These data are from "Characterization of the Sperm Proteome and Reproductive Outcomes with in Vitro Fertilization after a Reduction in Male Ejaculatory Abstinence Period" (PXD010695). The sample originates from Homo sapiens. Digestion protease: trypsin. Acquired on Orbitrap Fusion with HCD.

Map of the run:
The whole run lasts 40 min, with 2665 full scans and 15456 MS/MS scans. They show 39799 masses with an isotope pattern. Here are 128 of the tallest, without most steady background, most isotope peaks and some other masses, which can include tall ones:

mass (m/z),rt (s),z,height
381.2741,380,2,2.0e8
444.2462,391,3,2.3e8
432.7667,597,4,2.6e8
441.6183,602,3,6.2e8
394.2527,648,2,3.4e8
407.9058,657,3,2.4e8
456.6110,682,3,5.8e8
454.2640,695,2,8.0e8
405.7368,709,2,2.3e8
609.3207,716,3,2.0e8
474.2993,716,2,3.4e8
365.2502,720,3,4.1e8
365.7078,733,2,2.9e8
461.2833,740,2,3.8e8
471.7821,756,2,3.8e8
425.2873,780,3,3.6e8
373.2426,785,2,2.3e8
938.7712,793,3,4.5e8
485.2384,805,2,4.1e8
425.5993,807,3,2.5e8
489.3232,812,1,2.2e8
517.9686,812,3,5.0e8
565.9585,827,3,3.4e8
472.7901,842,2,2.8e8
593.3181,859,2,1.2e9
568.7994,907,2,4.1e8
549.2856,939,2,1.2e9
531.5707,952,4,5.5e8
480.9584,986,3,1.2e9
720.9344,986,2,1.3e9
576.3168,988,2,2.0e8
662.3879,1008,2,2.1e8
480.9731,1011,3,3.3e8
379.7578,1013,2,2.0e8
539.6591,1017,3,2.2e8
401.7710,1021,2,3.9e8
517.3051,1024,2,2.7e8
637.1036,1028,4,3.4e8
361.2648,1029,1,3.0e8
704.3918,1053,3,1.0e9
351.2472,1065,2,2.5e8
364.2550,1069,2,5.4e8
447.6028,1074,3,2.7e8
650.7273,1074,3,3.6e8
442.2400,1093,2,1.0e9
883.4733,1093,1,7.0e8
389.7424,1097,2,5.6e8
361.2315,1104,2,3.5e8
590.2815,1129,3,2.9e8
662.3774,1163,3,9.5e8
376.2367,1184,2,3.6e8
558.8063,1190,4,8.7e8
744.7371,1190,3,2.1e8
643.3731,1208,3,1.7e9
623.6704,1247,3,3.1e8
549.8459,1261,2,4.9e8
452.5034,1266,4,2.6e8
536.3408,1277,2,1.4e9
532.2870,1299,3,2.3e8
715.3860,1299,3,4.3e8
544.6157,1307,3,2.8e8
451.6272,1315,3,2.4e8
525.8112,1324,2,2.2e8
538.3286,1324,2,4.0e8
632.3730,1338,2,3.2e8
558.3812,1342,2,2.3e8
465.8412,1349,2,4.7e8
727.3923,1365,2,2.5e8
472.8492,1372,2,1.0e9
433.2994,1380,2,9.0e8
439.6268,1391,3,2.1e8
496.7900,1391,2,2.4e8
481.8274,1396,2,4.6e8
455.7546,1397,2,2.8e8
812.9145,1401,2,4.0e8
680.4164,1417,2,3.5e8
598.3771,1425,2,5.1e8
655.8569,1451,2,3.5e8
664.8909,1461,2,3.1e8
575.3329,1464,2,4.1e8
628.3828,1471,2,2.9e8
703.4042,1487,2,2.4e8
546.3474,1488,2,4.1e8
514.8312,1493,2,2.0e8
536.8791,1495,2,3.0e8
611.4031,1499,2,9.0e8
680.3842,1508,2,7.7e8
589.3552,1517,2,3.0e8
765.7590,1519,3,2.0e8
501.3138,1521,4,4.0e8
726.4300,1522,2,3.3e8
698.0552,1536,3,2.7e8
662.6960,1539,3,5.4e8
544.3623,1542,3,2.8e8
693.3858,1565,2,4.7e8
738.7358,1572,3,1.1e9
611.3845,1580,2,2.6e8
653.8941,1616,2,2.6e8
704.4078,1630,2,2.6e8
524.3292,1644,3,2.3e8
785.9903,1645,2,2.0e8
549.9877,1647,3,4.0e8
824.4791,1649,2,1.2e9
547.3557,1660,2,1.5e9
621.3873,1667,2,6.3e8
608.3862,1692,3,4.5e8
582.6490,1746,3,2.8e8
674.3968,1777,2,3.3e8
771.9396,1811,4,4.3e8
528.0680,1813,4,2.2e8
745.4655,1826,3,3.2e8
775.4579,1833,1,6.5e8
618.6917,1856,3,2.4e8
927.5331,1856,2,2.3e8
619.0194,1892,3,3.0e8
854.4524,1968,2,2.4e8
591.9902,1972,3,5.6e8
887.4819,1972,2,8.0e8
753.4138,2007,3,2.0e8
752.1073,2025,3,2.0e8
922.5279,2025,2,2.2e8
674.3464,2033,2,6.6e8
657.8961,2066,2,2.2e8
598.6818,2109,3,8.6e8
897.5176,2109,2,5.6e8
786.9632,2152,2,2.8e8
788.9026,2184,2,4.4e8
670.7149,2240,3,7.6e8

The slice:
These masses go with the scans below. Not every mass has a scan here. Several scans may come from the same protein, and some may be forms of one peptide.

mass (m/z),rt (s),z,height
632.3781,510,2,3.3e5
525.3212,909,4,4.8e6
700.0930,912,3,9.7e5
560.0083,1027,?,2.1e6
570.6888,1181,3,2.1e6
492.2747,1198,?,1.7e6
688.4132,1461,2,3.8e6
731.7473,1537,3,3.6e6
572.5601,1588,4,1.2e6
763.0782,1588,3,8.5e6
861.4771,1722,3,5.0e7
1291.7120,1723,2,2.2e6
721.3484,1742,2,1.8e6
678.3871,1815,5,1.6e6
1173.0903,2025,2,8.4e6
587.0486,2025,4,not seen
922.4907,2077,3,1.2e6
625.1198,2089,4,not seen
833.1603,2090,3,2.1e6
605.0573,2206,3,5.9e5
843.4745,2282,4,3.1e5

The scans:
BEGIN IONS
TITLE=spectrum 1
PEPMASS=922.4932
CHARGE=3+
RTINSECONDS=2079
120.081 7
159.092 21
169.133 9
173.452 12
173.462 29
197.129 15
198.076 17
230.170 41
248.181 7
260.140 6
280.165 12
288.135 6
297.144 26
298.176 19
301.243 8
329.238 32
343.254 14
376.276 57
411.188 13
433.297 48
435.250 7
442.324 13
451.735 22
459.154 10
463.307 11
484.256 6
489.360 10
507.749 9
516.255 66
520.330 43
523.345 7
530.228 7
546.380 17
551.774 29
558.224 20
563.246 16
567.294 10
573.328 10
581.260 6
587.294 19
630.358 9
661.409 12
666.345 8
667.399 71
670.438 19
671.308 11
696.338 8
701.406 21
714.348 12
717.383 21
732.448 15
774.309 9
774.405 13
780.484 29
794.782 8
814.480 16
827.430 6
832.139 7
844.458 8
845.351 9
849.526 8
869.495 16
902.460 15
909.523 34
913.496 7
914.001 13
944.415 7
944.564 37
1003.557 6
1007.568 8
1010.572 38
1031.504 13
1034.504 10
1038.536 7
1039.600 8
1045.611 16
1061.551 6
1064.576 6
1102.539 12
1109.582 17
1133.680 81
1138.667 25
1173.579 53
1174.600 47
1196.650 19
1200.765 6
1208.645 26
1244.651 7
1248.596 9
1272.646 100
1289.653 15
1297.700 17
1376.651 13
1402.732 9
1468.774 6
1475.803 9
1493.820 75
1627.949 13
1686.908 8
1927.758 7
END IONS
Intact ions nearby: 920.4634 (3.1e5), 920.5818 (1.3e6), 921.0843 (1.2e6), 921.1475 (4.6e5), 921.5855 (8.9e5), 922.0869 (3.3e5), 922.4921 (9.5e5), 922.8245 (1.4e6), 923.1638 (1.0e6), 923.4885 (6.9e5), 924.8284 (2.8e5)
Proposed sequence: (+229.16)-VPM(+15.99)GSGQEAAVPVTWTEIFSGK(+229.16)
Certainty: 0.99
Could also be: none
Source protein: Tyrosine-protein phosphatase non-receptor type 23 (PTPN23, Q9H3S7)
Annotation: b11 1272.646 | y11 1493.820 | y4 667.399 | y1 376.276 | b10 1173.579 | y2 433.297 | y3 520.330 | tag ion 230.170 | y7 1010.572 | y6 909.523 | b1 329.238 | y5 780.484 | b11-64 1208.645 | imm. W 159.092 | b5 717.383 | y8 1196.650 | int. PVT 298.176 | y9 1297.700 | b10-64 1109.582 | int. VP 197.129 | b7 902.460 | b8 1031.504 | b6 774.405 | int. PVTWTE 714.348 | int. PVT-18 280.165 | b9 1102.539 | b3 573.328 | int. VP-28 169.133 | y11-18 1475.803 | a1 301.243 | b9-64 1038.536 | a11 1244.651 | imm. F 120.081 | b13 1468.774 | int. TW-28 260.140 | int. PVTW 484.256 | int. TW 288.135

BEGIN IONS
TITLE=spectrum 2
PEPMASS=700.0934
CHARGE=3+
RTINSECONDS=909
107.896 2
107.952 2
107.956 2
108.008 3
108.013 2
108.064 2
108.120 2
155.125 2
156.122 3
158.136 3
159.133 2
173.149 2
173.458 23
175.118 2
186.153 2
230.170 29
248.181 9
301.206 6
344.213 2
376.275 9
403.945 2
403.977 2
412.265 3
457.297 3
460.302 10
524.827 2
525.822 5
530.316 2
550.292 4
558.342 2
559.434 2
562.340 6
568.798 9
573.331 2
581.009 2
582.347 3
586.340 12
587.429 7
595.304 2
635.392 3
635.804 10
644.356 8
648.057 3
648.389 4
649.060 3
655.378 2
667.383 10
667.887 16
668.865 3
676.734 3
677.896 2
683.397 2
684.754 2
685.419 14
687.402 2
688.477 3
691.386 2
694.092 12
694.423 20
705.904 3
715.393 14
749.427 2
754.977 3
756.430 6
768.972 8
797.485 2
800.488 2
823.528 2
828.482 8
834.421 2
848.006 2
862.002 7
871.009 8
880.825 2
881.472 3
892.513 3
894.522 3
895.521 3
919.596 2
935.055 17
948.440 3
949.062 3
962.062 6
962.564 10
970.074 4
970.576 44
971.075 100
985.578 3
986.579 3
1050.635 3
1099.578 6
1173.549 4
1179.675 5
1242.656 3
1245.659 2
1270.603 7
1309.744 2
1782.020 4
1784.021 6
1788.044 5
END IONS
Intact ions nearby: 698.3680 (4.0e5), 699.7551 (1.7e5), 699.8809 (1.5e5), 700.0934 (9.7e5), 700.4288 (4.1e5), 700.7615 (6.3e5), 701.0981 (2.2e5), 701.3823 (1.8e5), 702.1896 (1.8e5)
Proposed sequence: (+229.16)-K(+229.16)TTFNEK(+229.16)GEK(+229.16)
Certainty: 0.99
Could also be: none
Source protein: Cylicin-1 (CYLC1, P35663)
Annotation: tag ion 230.170 | precursor-17^3 694.423 | precursor-18^3 694.092 | y4^2 460.302 | y1 376.275 | b7^2 768.972 | b9^2 862.002 | b1 587.429 | y3 562.340 | y9^2 756.430 | b6 1179.675 | b5^2 525.822 | b5 1050.635 | y8^2 705.904 | b2 688.477 | y7^2 655.378 | y7 1309.744 | b8^2 797.485 | y4 919.596 | y5^2 524.827 | a1 559.434 | y6-17^2 573.331
Apparently also in the isolation window: (+229.16)-AASANALPPQDQASTPSSR (3+, m/z 700.03): y1 175.118 | b4 530.316 | b5 644.356 | b6 715.393 | b7 828.482 | y9 948.440 | y11 1173.549 | y12 1270.603

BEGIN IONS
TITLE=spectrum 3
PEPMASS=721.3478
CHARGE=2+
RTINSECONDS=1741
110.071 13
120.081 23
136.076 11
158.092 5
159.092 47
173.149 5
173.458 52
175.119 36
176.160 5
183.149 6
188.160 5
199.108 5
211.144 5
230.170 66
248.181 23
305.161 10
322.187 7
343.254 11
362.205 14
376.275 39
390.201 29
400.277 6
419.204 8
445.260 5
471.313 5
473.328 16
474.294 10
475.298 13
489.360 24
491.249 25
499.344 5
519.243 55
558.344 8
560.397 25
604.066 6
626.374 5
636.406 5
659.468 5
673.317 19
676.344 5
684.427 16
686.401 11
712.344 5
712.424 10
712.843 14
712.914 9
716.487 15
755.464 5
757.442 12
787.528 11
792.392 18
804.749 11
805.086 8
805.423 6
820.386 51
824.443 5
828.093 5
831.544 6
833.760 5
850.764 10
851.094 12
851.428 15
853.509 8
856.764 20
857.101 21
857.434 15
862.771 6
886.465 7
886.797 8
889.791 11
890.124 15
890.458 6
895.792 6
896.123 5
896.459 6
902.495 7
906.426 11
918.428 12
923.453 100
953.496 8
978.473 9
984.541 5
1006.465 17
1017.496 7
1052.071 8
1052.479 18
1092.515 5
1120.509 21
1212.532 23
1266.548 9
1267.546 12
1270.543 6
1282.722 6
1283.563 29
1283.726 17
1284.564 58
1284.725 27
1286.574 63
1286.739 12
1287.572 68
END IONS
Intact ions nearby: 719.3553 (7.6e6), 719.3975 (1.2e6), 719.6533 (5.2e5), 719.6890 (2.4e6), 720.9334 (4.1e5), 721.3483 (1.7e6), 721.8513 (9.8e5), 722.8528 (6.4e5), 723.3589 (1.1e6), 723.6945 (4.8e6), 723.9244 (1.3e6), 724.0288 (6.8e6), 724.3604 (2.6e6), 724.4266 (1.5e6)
Proposed sequence: (+229.16)-C(+57.02)EPGFWNFR
Certainty: 0.99
Could also be: none
Source protein: Agrin (AGRN, O00468)
Annotation: y7 923.453 | tag ion 230.170 | b2 519.243 | b5 820.386 | imm. W 159.092 | y1 175.119 | b1 390.201 | a2 491.249 | imm. F 120.081 | b7 1120.509 | b4 673.317 | a5 792.392 | b6 1006.465 | a1 362.205 | y7-17 906.426 | y2-17 305.161 | a6 978.473 | y3-17 419.204 | y2 322.187 | precursor-18^2 712.344 | a7 1092.515 | y1-17 158.092

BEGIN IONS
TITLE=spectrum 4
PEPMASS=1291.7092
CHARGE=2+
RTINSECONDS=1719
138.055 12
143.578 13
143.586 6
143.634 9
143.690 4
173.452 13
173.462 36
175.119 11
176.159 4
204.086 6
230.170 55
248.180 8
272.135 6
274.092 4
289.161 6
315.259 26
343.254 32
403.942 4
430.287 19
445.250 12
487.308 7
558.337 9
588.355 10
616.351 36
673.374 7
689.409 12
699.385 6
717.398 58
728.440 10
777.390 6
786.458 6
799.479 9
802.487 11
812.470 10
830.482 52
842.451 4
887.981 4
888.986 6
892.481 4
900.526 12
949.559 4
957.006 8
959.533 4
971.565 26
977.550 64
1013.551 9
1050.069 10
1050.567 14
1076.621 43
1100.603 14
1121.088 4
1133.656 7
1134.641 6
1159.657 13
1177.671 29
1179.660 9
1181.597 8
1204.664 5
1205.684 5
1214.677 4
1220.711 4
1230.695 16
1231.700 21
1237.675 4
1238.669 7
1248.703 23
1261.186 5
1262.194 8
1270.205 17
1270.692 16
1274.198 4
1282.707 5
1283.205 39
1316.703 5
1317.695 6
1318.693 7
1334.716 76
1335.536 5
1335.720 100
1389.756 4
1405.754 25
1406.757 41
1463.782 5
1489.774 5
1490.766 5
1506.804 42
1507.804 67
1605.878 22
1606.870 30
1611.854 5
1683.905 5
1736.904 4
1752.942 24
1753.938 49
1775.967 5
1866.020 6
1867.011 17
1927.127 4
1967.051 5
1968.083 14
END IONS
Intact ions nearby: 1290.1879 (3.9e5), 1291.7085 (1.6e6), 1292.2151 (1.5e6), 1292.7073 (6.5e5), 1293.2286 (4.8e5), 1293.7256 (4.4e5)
Proposed sequence: (+229.16)-ISGETIFVTAPHEATAGIIGVNR
Certainty: 0.99
Could also be: none
Source protein: Clathrin heavy chain 1 (CLTC, Q00610)
Annotation: y13 M+1 1335.720 | y13 1334.716 | y15 M+1 1507.804 | b7 977.550 | b5 717.398 | tag ion 230.170 | b6 830.482 | y17 M+1 1753.938 | b8 1076.621 | y15 1506.804 | y14 M+1 1406.757 | precursor-17^2 1283.205 | b4 616.351 | b1 343.254 | y16 M+1 1606.870 | b9 1177.671 | y10 971.565 | a1 315.259 | y14 1405.754 | y17 1752.942 | b10 1248.703 | y16 1605.878 | b10-18 M+1 1231.700 | b2 430.287 | b10-18 1230.695 | y11 1100.603 | b9-18 1159.657 | y4 445.250 | y9 900.526 | a6 802.487 | y1 175.119 | y7 728.440 | a4 588.355 | b6-18 812.470 | y5 558.337 | y8 799.479 | y13-17 M+1 1318.693 | b3 487.308 | b5-18 699.385 | y2 289.161 | y2-17 272.135 | y18 1866.020 | y13-17 1317.695 | y15-17 M+1 1490.766 | y13-18 1316.703 | b22^2 1204.664 | y15-17 1489.774 | b13 1611.854 | precursor-18^2 1282.707 | a7 949.559 | a10 1220.711 | y12 1237.675 | b15^2 892.481 | b7-18 959.533

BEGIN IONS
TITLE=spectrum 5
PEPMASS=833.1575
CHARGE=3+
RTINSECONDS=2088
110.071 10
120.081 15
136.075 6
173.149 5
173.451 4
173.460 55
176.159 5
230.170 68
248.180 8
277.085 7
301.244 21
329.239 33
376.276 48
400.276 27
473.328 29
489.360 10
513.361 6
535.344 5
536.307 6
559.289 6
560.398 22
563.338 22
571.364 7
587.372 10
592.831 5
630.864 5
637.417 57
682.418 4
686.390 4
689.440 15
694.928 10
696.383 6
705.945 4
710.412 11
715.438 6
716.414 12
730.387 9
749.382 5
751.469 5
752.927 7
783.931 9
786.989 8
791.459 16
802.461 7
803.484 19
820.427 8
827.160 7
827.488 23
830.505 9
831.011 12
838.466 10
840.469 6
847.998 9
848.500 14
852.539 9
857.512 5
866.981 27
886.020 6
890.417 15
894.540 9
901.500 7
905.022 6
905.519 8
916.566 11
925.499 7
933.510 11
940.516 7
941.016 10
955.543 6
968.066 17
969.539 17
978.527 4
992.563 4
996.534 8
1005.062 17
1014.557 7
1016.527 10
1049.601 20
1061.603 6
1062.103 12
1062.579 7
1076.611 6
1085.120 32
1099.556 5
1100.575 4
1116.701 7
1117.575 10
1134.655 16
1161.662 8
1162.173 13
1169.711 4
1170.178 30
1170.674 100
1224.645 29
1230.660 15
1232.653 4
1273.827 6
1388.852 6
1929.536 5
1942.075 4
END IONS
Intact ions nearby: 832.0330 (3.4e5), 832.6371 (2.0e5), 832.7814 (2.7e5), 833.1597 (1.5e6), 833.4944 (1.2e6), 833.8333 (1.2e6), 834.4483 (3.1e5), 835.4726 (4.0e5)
Proposed sequence: (+229.16)-VAYFQSALDK(+229.16)LNEAIK(+229.16)
Certainty: 0.99
Could also be: none
Source protein: Tyrosine-protein phosphatase non-receptor type 23 (PTPN23, Q9H3S7)
Annotation: tag ion 230.170 | y7^2 637.417 | y1 376.276 | b1 329.239 | y15^2 1085.120 | b9 1224.645 | b2 400.276 | precursor-17^3 827.488 | b3 563.338 | y3 560.398 | a1 301.244 | y14^2 1049.601 | y5 803.484 | b14^2 1005.062 | b13^2 969.539 | y13^2 968.066 | b10^2 791.459 | imm. F 120.081 | y4 689.440 | b11^2 M+1 848.500 | y11^2 M+1 831.011 | b15^2 M+1 1062.103 | y6 916.566 | b4 710.412 | b5 838.466 | y2 489.360 | y8^2 694.928 | y11^2 830.505 | y12^2 894.540 | b11^2 847.998 | b12^2 M+1 905.519 | y10^2 786.989 | b7 996.534 | b6 925.499 | precursor-18^3 827.160 | b15^2 1061.603 | y7 1273.827 | imm. Y 136.075 | b12^2 905.022 | y12-17^2 886.020 | y15-17^2 1076.611 | y8 1388.852 | y9^2 751.469 | a3 535.344 | b7-18 978.527 | a4 682.418

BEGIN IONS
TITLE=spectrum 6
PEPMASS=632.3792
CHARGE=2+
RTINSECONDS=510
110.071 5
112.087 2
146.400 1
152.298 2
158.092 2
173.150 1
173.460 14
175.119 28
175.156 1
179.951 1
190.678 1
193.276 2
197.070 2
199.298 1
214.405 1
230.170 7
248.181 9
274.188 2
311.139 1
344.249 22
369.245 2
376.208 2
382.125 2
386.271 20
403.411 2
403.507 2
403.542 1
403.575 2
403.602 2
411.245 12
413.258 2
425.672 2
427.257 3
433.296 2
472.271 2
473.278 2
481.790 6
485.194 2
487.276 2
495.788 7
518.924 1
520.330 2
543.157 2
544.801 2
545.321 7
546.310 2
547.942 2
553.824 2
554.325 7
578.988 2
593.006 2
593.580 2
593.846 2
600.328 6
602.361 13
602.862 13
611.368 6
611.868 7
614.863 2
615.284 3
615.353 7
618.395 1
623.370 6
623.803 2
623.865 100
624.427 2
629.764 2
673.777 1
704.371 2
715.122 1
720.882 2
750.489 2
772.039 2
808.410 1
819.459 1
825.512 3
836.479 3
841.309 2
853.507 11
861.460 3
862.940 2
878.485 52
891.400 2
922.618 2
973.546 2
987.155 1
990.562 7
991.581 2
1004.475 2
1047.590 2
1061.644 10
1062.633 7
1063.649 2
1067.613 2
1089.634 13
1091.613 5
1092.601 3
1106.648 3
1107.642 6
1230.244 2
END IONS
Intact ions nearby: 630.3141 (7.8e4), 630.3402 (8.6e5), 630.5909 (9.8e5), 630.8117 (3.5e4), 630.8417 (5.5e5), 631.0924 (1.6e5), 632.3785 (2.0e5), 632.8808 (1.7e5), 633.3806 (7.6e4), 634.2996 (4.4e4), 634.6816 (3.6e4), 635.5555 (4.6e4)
Proposed sequence: (+229.16)-RPLQEHVR
Certainty: 0.75
Could also be: none
Source protein: Agrin (AGRN, O00468), if the peptide is right
Annotation: precursor-17^2 623.865 | y7 878.485 | y1 175.119 | b1 386.271 | b7 1089.634 | y3 411.245 | b5 853.507 | a7 1061.644 | b6^2 495.788 | tag ion 230.170 | b7^2 545.321 | b6 990.562 | precursor-18^2 623.370 | imm. H 110.071 | b5-17 836.479 | a5 825.512 | b5^2 427.257 | y7-17 861.460 | b6-17^2 487.276 | y2 274.188 | imm. R-17 112.087 | int. PLQEHV 704.371 | b6-17 973.546 | y1-17 158.092

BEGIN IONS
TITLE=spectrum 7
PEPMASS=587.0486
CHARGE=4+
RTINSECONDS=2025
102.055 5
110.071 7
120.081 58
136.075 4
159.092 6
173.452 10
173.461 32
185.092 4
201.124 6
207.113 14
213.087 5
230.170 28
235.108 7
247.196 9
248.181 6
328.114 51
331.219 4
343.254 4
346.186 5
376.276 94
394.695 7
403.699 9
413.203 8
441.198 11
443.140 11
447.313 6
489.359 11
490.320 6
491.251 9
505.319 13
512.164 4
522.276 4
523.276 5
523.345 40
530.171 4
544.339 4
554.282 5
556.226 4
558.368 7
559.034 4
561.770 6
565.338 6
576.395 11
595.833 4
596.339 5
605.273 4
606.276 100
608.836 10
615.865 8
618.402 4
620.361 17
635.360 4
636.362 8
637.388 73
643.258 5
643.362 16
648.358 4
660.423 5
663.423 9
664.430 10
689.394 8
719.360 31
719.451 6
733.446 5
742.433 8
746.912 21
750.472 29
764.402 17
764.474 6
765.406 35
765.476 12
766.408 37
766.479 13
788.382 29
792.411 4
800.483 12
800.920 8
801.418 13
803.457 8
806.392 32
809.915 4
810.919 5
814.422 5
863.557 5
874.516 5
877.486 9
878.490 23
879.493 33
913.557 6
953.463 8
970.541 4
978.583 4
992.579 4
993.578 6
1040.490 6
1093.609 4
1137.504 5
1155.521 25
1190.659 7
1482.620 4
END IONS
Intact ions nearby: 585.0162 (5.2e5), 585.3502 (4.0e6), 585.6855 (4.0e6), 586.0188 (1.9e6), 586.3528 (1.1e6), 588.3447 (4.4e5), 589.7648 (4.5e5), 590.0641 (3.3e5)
Proposed sequence: (+229.16)-TC(+57.02)DISFSDPDDLLNFK(+229.16)
Certainty: 0.99
Could also be: none
Source protein: NEDD8-conjugating enzyme Ubc12 (UBE2M, P61081)
Annotation: b3 606.276 | y1 376.276 | y3 637.388 | imm. F 120.081 | int. DPD 328.114 | y2 523.345 | b5 806.392 | b4 719.360 | y4 750.472 | b5-18 788.382 | tag ion 230.170 | b8 1155.521 | y3-17 620.361 | int. SF-28 207.113 | int. PDDL 441.198 | int. DPDD 443.140 | b2 491.251 | b6 953.463 | int. SF 235.108 | y8 1190.659 | int. IS 201.124 | b7 1040.490 | b8-18 1137.504 | int. DP 213.087 | y5 863.557 | int. PDDLL 554.282 | y8^2 M+1 596.339 | y4-17 733.446 | y7 1093.609 | y6 978.583 | y8^2 595.833 | int. DP-28 185.092 | b11 1482.620 | b1 331.219

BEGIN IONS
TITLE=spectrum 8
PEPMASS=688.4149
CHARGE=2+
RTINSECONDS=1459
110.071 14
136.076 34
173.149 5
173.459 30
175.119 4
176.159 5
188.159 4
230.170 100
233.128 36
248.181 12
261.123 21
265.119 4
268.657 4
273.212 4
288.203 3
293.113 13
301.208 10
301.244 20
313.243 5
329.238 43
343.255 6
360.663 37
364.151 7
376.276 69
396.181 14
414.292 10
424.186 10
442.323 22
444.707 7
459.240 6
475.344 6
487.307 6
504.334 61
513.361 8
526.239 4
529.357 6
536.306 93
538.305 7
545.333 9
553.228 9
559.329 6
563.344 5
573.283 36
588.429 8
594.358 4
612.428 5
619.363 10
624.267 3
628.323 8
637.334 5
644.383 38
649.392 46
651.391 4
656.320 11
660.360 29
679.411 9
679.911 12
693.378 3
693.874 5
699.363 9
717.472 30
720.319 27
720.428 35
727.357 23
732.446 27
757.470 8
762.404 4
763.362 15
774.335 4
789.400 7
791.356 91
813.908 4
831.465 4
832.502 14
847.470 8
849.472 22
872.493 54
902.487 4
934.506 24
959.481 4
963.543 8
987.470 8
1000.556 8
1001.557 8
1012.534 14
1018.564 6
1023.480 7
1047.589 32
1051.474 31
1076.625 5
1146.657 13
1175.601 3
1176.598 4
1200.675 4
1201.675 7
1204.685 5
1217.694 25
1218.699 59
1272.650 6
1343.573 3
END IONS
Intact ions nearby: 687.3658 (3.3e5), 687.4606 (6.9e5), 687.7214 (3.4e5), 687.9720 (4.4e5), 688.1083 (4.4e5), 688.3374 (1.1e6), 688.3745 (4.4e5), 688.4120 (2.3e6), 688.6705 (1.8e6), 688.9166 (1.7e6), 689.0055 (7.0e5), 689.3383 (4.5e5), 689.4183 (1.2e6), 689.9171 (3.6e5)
Proposed sequence: (+229.16)-VLSDLDQK(+229.16)
Certainty: 0.99
Could also be: none
Source protein: Tyrosine-protein phosphatase non-receptor type 23 (PTPN23, Q9H3S7)
Annotation: tag ion 230.170 | y1 376.276 | y2 504.334 | b6 872.493 | b1 329.238 | b4 644.383 | y7 1047.589 | y4 732.446 | y6 934.506 | b2 442.323 | a1 301.244 | precursor-18^2 M+1 679.911 | y3 619.363 | precursor-18^2 679.411 | b7 M+1 1001.557 | y5 847.470 | b7 1000.556 | b5 757.470 | y2-17 487.307 | b3 529.357 | y6-17^2 459.240
Apparently also in the isolation window: (+229.16)-DNNM(+15.99)APYYEALC(+57.02)K(+229.16) (3+, m/z 688.34): y2 536.306 | b3 573.283 | y3 649.392 | b4 720.319 | y4 720.428 | b5 791.356 | y5 849.472 | y6 1012.534 | b7 1051.474 | y7 1175.601 | y8 1272.650 | b9 1343.573

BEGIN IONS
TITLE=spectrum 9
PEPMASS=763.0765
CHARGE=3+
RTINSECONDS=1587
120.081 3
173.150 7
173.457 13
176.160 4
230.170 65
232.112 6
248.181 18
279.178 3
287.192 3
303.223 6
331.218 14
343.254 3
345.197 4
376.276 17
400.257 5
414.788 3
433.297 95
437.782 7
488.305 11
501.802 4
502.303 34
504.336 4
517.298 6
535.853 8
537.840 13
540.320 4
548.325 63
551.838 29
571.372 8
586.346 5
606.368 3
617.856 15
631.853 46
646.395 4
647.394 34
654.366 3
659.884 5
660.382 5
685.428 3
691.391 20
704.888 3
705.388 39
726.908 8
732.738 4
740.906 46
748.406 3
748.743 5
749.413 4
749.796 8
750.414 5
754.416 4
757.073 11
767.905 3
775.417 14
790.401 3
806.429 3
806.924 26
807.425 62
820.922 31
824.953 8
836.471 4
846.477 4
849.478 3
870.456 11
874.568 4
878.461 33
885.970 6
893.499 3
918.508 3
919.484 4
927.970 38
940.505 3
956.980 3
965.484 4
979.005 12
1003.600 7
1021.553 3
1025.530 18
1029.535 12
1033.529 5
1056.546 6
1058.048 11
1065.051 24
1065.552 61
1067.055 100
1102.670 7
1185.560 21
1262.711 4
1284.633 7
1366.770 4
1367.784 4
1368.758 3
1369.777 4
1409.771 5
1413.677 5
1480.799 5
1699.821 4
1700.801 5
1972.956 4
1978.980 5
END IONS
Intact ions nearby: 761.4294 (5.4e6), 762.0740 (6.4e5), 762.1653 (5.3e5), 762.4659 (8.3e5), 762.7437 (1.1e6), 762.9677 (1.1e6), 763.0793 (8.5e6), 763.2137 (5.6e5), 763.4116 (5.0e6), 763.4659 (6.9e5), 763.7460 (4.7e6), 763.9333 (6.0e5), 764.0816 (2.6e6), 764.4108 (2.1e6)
Proposed sequence: (+229.16)-TWK(+229.16)EVC(+57.02)FAC(+57.02)VDGK(+229.16)
Certainty: 0.99
Could also be: none
Source protein: Clathrin heavy chain 1 (CLTC, Q00610)
Annotation: y2 433.297 | tag ion 230.170 | y3 548.325 | y5 807.425 | b6^2 631.853 | b8^2 740.906 | b7^2 705.388 | b11^2 927.970 | b4^2 502.303 | y4 647.394 | y6 878.461 | b9^2 820.922 | b5^2 551.838 | y8 1185.560 | y7 1025.530 | y1 376.276 | b1 331.218 | y12^2 979.005 | precursor-18^3 757.073 | b10^2 870.456 | b4 1003.600 | b3^2 437.782 | b5 1102.670 | y9 1284.633 | y11^2 885.970 | b2 517.298 | a1 303.223 | b7 1409.771 | b8 1480.799 | y10 1413.677 | b6 1262.711 | y5-17 790.401 | imm. F 120.081

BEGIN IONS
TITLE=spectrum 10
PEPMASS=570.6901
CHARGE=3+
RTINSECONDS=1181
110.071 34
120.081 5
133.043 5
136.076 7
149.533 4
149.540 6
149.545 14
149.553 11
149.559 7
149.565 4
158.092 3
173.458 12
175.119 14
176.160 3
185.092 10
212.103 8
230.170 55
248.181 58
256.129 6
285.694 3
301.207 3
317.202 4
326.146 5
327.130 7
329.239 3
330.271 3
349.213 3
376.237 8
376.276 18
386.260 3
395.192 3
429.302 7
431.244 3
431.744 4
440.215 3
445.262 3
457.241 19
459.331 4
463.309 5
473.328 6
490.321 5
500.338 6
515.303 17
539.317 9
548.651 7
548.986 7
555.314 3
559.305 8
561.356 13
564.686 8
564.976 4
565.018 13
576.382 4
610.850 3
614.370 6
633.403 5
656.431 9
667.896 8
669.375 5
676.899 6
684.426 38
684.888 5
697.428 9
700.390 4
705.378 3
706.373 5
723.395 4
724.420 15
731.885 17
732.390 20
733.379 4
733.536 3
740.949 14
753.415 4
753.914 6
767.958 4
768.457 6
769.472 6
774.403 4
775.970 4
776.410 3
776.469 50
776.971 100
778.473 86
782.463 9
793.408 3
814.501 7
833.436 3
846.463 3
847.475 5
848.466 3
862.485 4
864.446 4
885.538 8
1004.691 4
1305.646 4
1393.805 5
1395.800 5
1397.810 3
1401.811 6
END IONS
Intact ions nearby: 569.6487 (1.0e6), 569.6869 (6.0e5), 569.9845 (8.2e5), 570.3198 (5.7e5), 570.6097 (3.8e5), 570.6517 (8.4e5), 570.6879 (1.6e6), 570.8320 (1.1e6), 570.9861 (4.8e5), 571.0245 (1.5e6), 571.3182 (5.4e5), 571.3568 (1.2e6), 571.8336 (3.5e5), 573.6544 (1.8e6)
Proposed sequence: (+229.16)-SQNFSALK(+229.16)K(+229.16)
Certainty: 0.90
Could also be: none
Source protein: Carboxypeptidase M (CPM, P14384)
Annotation: tag ion 230.170 | y1 376.276 | precursor-17^3 565.018 | y8^2 697.428 | b3 559.305 | precursor-18^3 564.686 | b8^2 667.896 | imm. F 120.081 | b4 706.373 | y7^2 633.403 | b1 317.202 | b6 864.446 | y4^2 459.331 | y6^2 576.382 | y5 1004.691 | y2 733.536 | b5 793.408 | b2 445.262

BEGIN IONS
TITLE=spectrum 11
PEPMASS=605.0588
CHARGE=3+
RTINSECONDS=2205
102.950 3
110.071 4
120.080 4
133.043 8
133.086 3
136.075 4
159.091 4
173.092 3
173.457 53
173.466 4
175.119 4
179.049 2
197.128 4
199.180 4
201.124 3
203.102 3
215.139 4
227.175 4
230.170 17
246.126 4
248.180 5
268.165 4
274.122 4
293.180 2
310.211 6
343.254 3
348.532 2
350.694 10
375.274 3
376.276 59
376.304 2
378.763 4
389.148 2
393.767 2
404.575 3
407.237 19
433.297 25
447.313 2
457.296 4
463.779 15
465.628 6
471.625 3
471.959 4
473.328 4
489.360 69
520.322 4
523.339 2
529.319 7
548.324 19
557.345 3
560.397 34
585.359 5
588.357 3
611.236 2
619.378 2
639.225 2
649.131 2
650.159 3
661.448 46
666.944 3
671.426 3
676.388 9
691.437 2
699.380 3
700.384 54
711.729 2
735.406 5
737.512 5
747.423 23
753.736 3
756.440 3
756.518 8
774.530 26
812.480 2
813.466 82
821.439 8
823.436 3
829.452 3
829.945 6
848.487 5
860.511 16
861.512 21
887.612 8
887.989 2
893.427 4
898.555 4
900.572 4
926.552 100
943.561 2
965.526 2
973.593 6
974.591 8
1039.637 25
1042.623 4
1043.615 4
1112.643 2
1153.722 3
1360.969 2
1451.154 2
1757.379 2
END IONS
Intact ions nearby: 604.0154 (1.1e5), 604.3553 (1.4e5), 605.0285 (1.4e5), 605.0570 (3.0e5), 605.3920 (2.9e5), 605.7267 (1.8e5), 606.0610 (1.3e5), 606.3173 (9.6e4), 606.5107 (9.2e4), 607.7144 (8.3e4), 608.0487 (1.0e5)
Proposed sequence: (+229.16)-NLQN(+0.98)LLILTAIK(+229.16)
Certainty: 0.98
Could also be: none
Source protein: Clathrin heavy chain 1 (CLTC, Q00610) (or a close relative)
Annotation: b6 926.552 | b5 813.466 | y2 489.360 | y1 376.276 | b4 700.384 | y4 661.448 | y3 560.397 | y5 774.530 | b7 1039.637 | tag ion 230.170 | y6 887.612 | y5-18 756.518 | b3 585.359 | int. LL 227.175 | b2 457.296 | int. LL-28 199.180 | a6 898.555 | int. LT-18 197.128 | int. LT 215.139 | y5-18^2 378.763 | int. TA 173.092

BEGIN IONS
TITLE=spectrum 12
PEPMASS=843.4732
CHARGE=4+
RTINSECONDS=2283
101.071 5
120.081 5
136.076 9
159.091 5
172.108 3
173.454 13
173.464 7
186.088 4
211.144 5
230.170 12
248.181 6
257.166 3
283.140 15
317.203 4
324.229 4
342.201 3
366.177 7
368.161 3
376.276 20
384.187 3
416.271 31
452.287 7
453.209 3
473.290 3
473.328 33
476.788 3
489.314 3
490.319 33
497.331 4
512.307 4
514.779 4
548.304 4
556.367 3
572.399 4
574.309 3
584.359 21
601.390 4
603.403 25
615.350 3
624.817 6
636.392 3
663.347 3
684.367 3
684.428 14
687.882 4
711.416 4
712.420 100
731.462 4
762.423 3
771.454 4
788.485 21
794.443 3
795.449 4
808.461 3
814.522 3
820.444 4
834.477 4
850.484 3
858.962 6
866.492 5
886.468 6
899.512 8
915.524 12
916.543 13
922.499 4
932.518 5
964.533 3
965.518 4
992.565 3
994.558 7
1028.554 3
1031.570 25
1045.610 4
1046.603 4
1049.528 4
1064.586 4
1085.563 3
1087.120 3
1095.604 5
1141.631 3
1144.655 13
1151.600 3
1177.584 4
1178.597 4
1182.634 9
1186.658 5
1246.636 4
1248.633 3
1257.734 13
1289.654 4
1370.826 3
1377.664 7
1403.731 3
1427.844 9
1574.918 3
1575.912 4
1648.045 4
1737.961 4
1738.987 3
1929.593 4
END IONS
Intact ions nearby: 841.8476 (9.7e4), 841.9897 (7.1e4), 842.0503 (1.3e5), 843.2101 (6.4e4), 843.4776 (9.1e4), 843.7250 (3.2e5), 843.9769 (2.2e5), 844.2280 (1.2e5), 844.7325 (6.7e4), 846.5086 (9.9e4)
Proposed sequence: (+229.16)-SVPAQPGQTSPLLQYFGILLDQGQLNK(+229.16)
Certainty: 0.99
Could also be: none
Source protein: Clathrin heavy chain 1 (CLTC, Q00610)
Annotation: b5 712.420 | y2 490.319 | b2 416.271 | y3 603.403 | y7 1031.570 | b4 584.359 | y5 788.485 | y1 376.276 | int. QPG 283.140 | a5 684.428 | y8 1144.655 | y9 1257.734 | y6 916.543 | tag ion 230.170 | y11 1427.844 | b10 1182.634 | imm. Y 136.076 | y6-17 899.512 | b8 994.558 | int. PLLQ 452.287 | imm. Q 101.071 | b7 866.492 | imm. F 120.081 | b9 1095.604 | int. PL 211.144 | y4 731.462 | y16^2 1046.603 | b1 317.203 | int. PLL 324.229 | y12 M+1 1575.912 | y5-17 771.454 | y13 1737.961 | int. GQ 186.088 | int. PGQT 384.187 | int. LLD 342.201 | y12 1574.918 | a4 556.367 | int. PLLQY 615.350 | int. PLLQYF 762.423 | int. YFG 368.161 | y10 1370.826 | y2-17 473.290

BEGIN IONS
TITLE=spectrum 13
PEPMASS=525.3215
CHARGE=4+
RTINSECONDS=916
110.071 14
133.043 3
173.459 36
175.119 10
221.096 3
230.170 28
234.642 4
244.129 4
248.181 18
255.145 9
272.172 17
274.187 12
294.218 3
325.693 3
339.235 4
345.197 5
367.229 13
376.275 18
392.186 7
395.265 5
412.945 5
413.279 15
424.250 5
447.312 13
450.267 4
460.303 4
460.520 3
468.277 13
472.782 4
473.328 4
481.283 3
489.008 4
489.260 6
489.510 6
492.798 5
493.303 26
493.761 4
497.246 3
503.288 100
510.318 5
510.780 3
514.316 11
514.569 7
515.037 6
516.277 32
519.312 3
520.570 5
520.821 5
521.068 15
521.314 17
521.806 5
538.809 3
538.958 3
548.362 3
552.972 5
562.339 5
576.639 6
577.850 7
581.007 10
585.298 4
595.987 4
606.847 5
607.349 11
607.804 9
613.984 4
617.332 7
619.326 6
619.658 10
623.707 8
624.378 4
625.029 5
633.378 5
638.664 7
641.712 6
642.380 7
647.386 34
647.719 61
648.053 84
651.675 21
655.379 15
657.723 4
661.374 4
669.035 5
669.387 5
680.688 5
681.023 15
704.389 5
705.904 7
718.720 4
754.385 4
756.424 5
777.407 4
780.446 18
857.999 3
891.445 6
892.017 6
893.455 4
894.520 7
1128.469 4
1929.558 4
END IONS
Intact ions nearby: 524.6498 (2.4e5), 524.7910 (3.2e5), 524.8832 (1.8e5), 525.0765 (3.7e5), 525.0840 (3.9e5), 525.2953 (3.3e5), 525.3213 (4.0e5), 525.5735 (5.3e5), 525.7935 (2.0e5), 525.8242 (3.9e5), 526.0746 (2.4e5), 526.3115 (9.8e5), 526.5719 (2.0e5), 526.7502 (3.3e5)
The same neutral mass as scan 2, in a different charge state and at about the same time. Shared peaks include scan 2's y1, y3, y4^2, y7^2, y8^2 and y9^2.
Proposed sequence: (+229.16)-K(+229.16)TTFNEK(+229.16)GEK(+229.16)
Certainty: 0.90
Could also be: none
Source protein: Cylicin-1 (CYLC1, P35663)
Annotation: tag ion 230.170 | y1 376.275 | precursor-17^4 M+1 521.314 | precursor-17^4 521.068 | y7^2 655.379 | y8^2 705.904 | b3^2 395.265 | y9^2 756.424 | y3 562.339 | precursor-18^4 520.821 | y4^2 460.303 | b1^2 294.218

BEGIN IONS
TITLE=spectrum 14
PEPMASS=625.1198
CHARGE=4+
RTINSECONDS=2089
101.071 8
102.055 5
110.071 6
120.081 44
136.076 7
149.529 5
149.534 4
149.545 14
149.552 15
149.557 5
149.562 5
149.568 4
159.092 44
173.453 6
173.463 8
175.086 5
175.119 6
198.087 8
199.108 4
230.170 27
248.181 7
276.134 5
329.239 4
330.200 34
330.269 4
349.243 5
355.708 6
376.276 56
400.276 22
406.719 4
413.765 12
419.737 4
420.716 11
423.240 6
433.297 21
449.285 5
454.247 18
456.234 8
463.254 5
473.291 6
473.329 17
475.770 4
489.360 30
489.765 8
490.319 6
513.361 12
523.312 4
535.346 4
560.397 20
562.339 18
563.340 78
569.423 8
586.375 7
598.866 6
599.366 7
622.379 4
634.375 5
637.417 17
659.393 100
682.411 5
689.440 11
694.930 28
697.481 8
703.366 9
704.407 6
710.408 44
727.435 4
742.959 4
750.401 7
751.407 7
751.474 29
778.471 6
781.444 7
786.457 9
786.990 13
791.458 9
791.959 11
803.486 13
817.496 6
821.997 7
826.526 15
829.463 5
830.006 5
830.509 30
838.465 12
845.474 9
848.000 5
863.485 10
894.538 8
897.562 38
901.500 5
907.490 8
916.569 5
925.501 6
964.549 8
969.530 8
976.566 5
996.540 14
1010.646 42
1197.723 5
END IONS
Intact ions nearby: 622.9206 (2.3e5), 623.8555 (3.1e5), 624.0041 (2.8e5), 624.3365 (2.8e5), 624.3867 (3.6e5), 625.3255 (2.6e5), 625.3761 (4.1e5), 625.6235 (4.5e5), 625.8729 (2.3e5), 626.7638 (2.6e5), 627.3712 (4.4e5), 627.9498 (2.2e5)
The same neutral mass as scan 5, at another charge and at about the same time. Recurring here: scan 5's y5, y6, y7^2, y8^2, y9^2, y10^2, y11^2 and y12^2.
Proposed sequence: (+229.16)-VAYFQSALDK(+229.16)LNEAIK(+229.16)
Certainty: 0.99
Could also be: none
Source protein: Tyrosine-protein phosphatase non-receptor type 23 (PTPN23, Q9H3S7)
Annotation: b3 563.340 | y1 376.276 | imm. F 120.081 | b4 710.408 | y11^2 830.509 | y2 489.360 | y9^2 751.474 | y8^2 694.930 | tag ion 230.170 | b2 400.276 | y3 560.397 | y7^2 637.417 | b7 996.540 | y5 803.486 | y10^2 786.990 | b5 838.465 | y4 689.440 | b10^2 M+1 791.959 | y5-17 786.457 | b10^2 791.458 | b6-18 907.490 | imm. Q 101.071 | y12^2 894.538 | y11-17^2 821.997 | int. LDK(+229.16) 586.375 | imm. Y 136.076 | int. DK(+229.16) 473.291 | y10-17^2 778.471 | b6 925.501 | b11^2 848.000 | int. FQ 276.134 | imm. E 102.055 | a4 682.411 | y6 916.569 | a3 535.346 | b1 329.239 | y9-17^2 742.959

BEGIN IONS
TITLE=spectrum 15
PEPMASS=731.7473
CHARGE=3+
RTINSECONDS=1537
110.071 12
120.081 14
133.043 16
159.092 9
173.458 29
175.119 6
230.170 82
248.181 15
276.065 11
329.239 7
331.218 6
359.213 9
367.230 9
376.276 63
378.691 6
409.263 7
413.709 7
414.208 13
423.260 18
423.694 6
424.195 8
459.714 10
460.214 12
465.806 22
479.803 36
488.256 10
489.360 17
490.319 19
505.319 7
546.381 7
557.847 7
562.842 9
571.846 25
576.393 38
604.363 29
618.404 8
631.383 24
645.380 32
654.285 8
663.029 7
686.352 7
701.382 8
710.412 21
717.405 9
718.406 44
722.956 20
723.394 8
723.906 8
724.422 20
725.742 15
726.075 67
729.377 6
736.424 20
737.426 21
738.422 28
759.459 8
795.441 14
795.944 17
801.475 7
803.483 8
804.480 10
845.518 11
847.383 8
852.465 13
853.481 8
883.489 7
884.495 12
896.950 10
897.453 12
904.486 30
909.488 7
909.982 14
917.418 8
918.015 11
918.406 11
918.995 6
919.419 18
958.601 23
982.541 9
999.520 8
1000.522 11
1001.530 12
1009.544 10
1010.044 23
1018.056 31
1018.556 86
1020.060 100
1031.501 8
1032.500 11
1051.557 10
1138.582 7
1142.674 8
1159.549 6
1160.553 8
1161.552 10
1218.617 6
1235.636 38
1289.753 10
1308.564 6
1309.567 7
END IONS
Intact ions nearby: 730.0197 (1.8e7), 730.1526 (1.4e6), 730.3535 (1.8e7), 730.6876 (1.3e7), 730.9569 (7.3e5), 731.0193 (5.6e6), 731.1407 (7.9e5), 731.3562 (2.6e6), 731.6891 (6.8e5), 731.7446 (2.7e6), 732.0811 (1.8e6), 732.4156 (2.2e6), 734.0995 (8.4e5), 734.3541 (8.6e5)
Proposed sequence: (+229.16)-EEK(+229.16)LPSFWNNNK(+229.16)
Certainty: 0.99
Could also be: none
Source protein: Carboxypeptidase M (CPM, P14384)
Annotation: tag ion 230.170 | precursor-17^3 726.075 | y1 376.276 | y4 718.406 | y8 1235.636 | b4^2 479.803 | b7^2 645.380 | y5 904.486 | y3 604.363 | b8^2 738.422 | b6^2 571.846 | b4 958.601 | y2 490.319 | b3^2 423.260 | b9^2 M+1 795.944 | precursor-18^3 725.742 | b11^2 M+1 909.982 | imm. F 120.081 | b9^2 795.441 | b10^2 852.465 | b3 845.518 | y11^2 918.015 | b2 488.256 | y6 1051.557 | b7 1289.753 | b1 359.213 | imm. W 159.092 | b6-18^2 562.842 | y4-17 701.382 | b6 1142.674 | y7 1138.582 | b11^2 909.488 | y8-17 1218.617 | a1 331.218

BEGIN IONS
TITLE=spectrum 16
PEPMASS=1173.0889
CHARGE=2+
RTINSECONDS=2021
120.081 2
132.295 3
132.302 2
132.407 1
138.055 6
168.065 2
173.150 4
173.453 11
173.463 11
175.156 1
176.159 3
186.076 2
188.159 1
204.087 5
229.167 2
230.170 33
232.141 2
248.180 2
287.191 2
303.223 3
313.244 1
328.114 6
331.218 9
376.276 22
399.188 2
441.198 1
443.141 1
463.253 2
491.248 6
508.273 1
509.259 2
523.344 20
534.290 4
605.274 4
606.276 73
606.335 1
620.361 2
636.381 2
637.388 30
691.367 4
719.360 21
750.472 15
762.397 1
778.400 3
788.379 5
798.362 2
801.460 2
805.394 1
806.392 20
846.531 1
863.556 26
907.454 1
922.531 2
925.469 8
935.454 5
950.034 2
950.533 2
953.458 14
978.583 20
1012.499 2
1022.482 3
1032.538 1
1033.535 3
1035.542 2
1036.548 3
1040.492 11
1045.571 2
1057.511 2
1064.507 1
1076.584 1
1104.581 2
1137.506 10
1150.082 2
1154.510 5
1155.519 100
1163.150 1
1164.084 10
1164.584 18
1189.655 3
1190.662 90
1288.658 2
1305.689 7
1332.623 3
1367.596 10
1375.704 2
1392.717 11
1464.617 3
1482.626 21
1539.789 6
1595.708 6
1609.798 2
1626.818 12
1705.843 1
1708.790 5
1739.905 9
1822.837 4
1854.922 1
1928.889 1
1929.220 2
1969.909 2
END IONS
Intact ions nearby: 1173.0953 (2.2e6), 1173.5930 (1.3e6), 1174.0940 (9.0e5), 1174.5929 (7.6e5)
Same neutral mass as scan 7, in a different charge state and at about the same time. Shared peaks include scan 7's b11, y1, y2, y3, y4, y5, y6 and y8.
Proposed sequence: (+229.16)-TC(+57.02)DISFSDPDDLLNFK(+229.16)
Certainty: 0.99
Could also be: none
Source protein: NEDD8-conjugating enzyme Ubc12 (UBE2M, P61081)
Annotation: b8 1155.519 | y8 1190.662 | b3 606.276 | tag ion 230.170 | y3 637.388 | y5 863.556 | y1 376.276 | b4 719.360 | b11 1482.626 | b5 806.392 | y2 523.344 | y6 978.583 | precursor-17^2 1164.584 | y4 750.472 | b6 953.458 | y12 1626.818 | b7 1040.492 | y10 1392.717 | precursor-18^2 1164.084 | b10 1367.596 | b8-18 1137.506 | y13 1739.905 | b1 331.218 | a6 925.469 | y9 1305.689 | b12 1595.708 | int. DPD 328.114 | b2 491.248 | y11 1539.789 | b6-18 935.454 | b5-18 788.379 | b13 1708.790 | a4 691.367 | b14 1822.837 | a1 303.223 | a5 778.400 | b7-18 1022.482 | b11-18 1464.617 | y3-17 620.361 | b15 1969.909 | y12-17 1609.798 | a2 463.253 | imm. F 120.081 | y9-17 1288.658 | a7 1012.499 | y10-17 1375.704 | y7-17 1076.584 | int. DPDD 443.141 | int. PDDL 441.198 | y12-17^2 805.394 | y14 1854.922 | y5-17 846.531

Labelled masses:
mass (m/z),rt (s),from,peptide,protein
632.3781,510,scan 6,(+229.16)-RPLQEHVR (uncertain),"AGRN, if the peptide is right"
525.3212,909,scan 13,(+229.16)-K(+229.16)TTFNEK(+229.16)GEK(+229.16),CYLC1
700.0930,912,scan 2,(+229.16)-K(+229.16)TTFNEK(+229.16)GEK(+229.16),CYLC1
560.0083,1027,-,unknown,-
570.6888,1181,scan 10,(+229.16)-SQNFSALK(+229.16)K(+229.16),CPM
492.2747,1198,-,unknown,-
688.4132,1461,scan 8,(+229.16)-VLSDLDQK(+229.16),PTPN23
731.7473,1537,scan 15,(+229.16)-EEK(+229.16)LPSFWNNNK(+229.16),CPM
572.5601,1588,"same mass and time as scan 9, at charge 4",(+229.16)-TWK(+229.16)EVC(+57.02)FAC(+57.02)VDGK(+229.16),CLTC
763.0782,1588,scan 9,(+229.16)-TWK(+229.16)EVC(+57.02)FAC(+57.02)VDGK(+229.16),CLTC
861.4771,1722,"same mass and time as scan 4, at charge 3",(+229.16)-ISGETIFVTAPHEATAGIIGVNR,CLTC
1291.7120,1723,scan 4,(+229.16)-ISGETIFVTAPHEATAGIIGVNR,CLTC
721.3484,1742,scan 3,(+229.16)-C(+57.02)EPGFWNFR,AGRN
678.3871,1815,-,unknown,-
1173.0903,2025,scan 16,(+229.16)-TC(+57.02)DISFSDPDDLLNFK(+229.16),UBE2M
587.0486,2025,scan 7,(+229.16)-TC(+57.02)DISFSDPDDLLNFK(+229.16),UBE2M
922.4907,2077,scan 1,(+229.16)-VPM(+15.99)GSGQEAAVPVTWTEIFSGK(+229.16),PTPN23
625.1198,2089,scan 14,(+229.16)-VAYFQSALDK(+229.16)LNEAIK(+229.16),PTPN23
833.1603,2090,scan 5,(+229.16)-VAYFQSALDK(+229.16)LNEAIK(+229.16),PTPN23
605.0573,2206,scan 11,(+229.16)-NLQN(+0.98)LLILTAIK(+229.16),CLTC (or a close relative)
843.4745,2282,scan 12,(+229.16)-SVPAQPGQTSPLLQYFGILLDQGQLNK(+229.16),CLTC

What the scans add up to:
- Scans 1, 5, 8 and 14: 3 peptides of Tyrosine-protein phosphatase non-receptor type 23 (PTPN23, Q9H3S7). These scans cover residues 82-103, 270-285 and 643-650 of its 1636 residues.
- Scans 4, 9, 11 and 12: 4 peptides of Clathrin heavy chain 1 (CLTC, Q00610). These scans cover residues 298-320, 403-429, 1023-1034 and 1252-1264 of its 1675 residues. 1 of the peptides could also come from a close relative.
- Scans 10 and 15: 2 peptides of Carboxypeptidase M (CPM, P14384). These scans cover residues 290-301 and 382-390 of its 443 residues.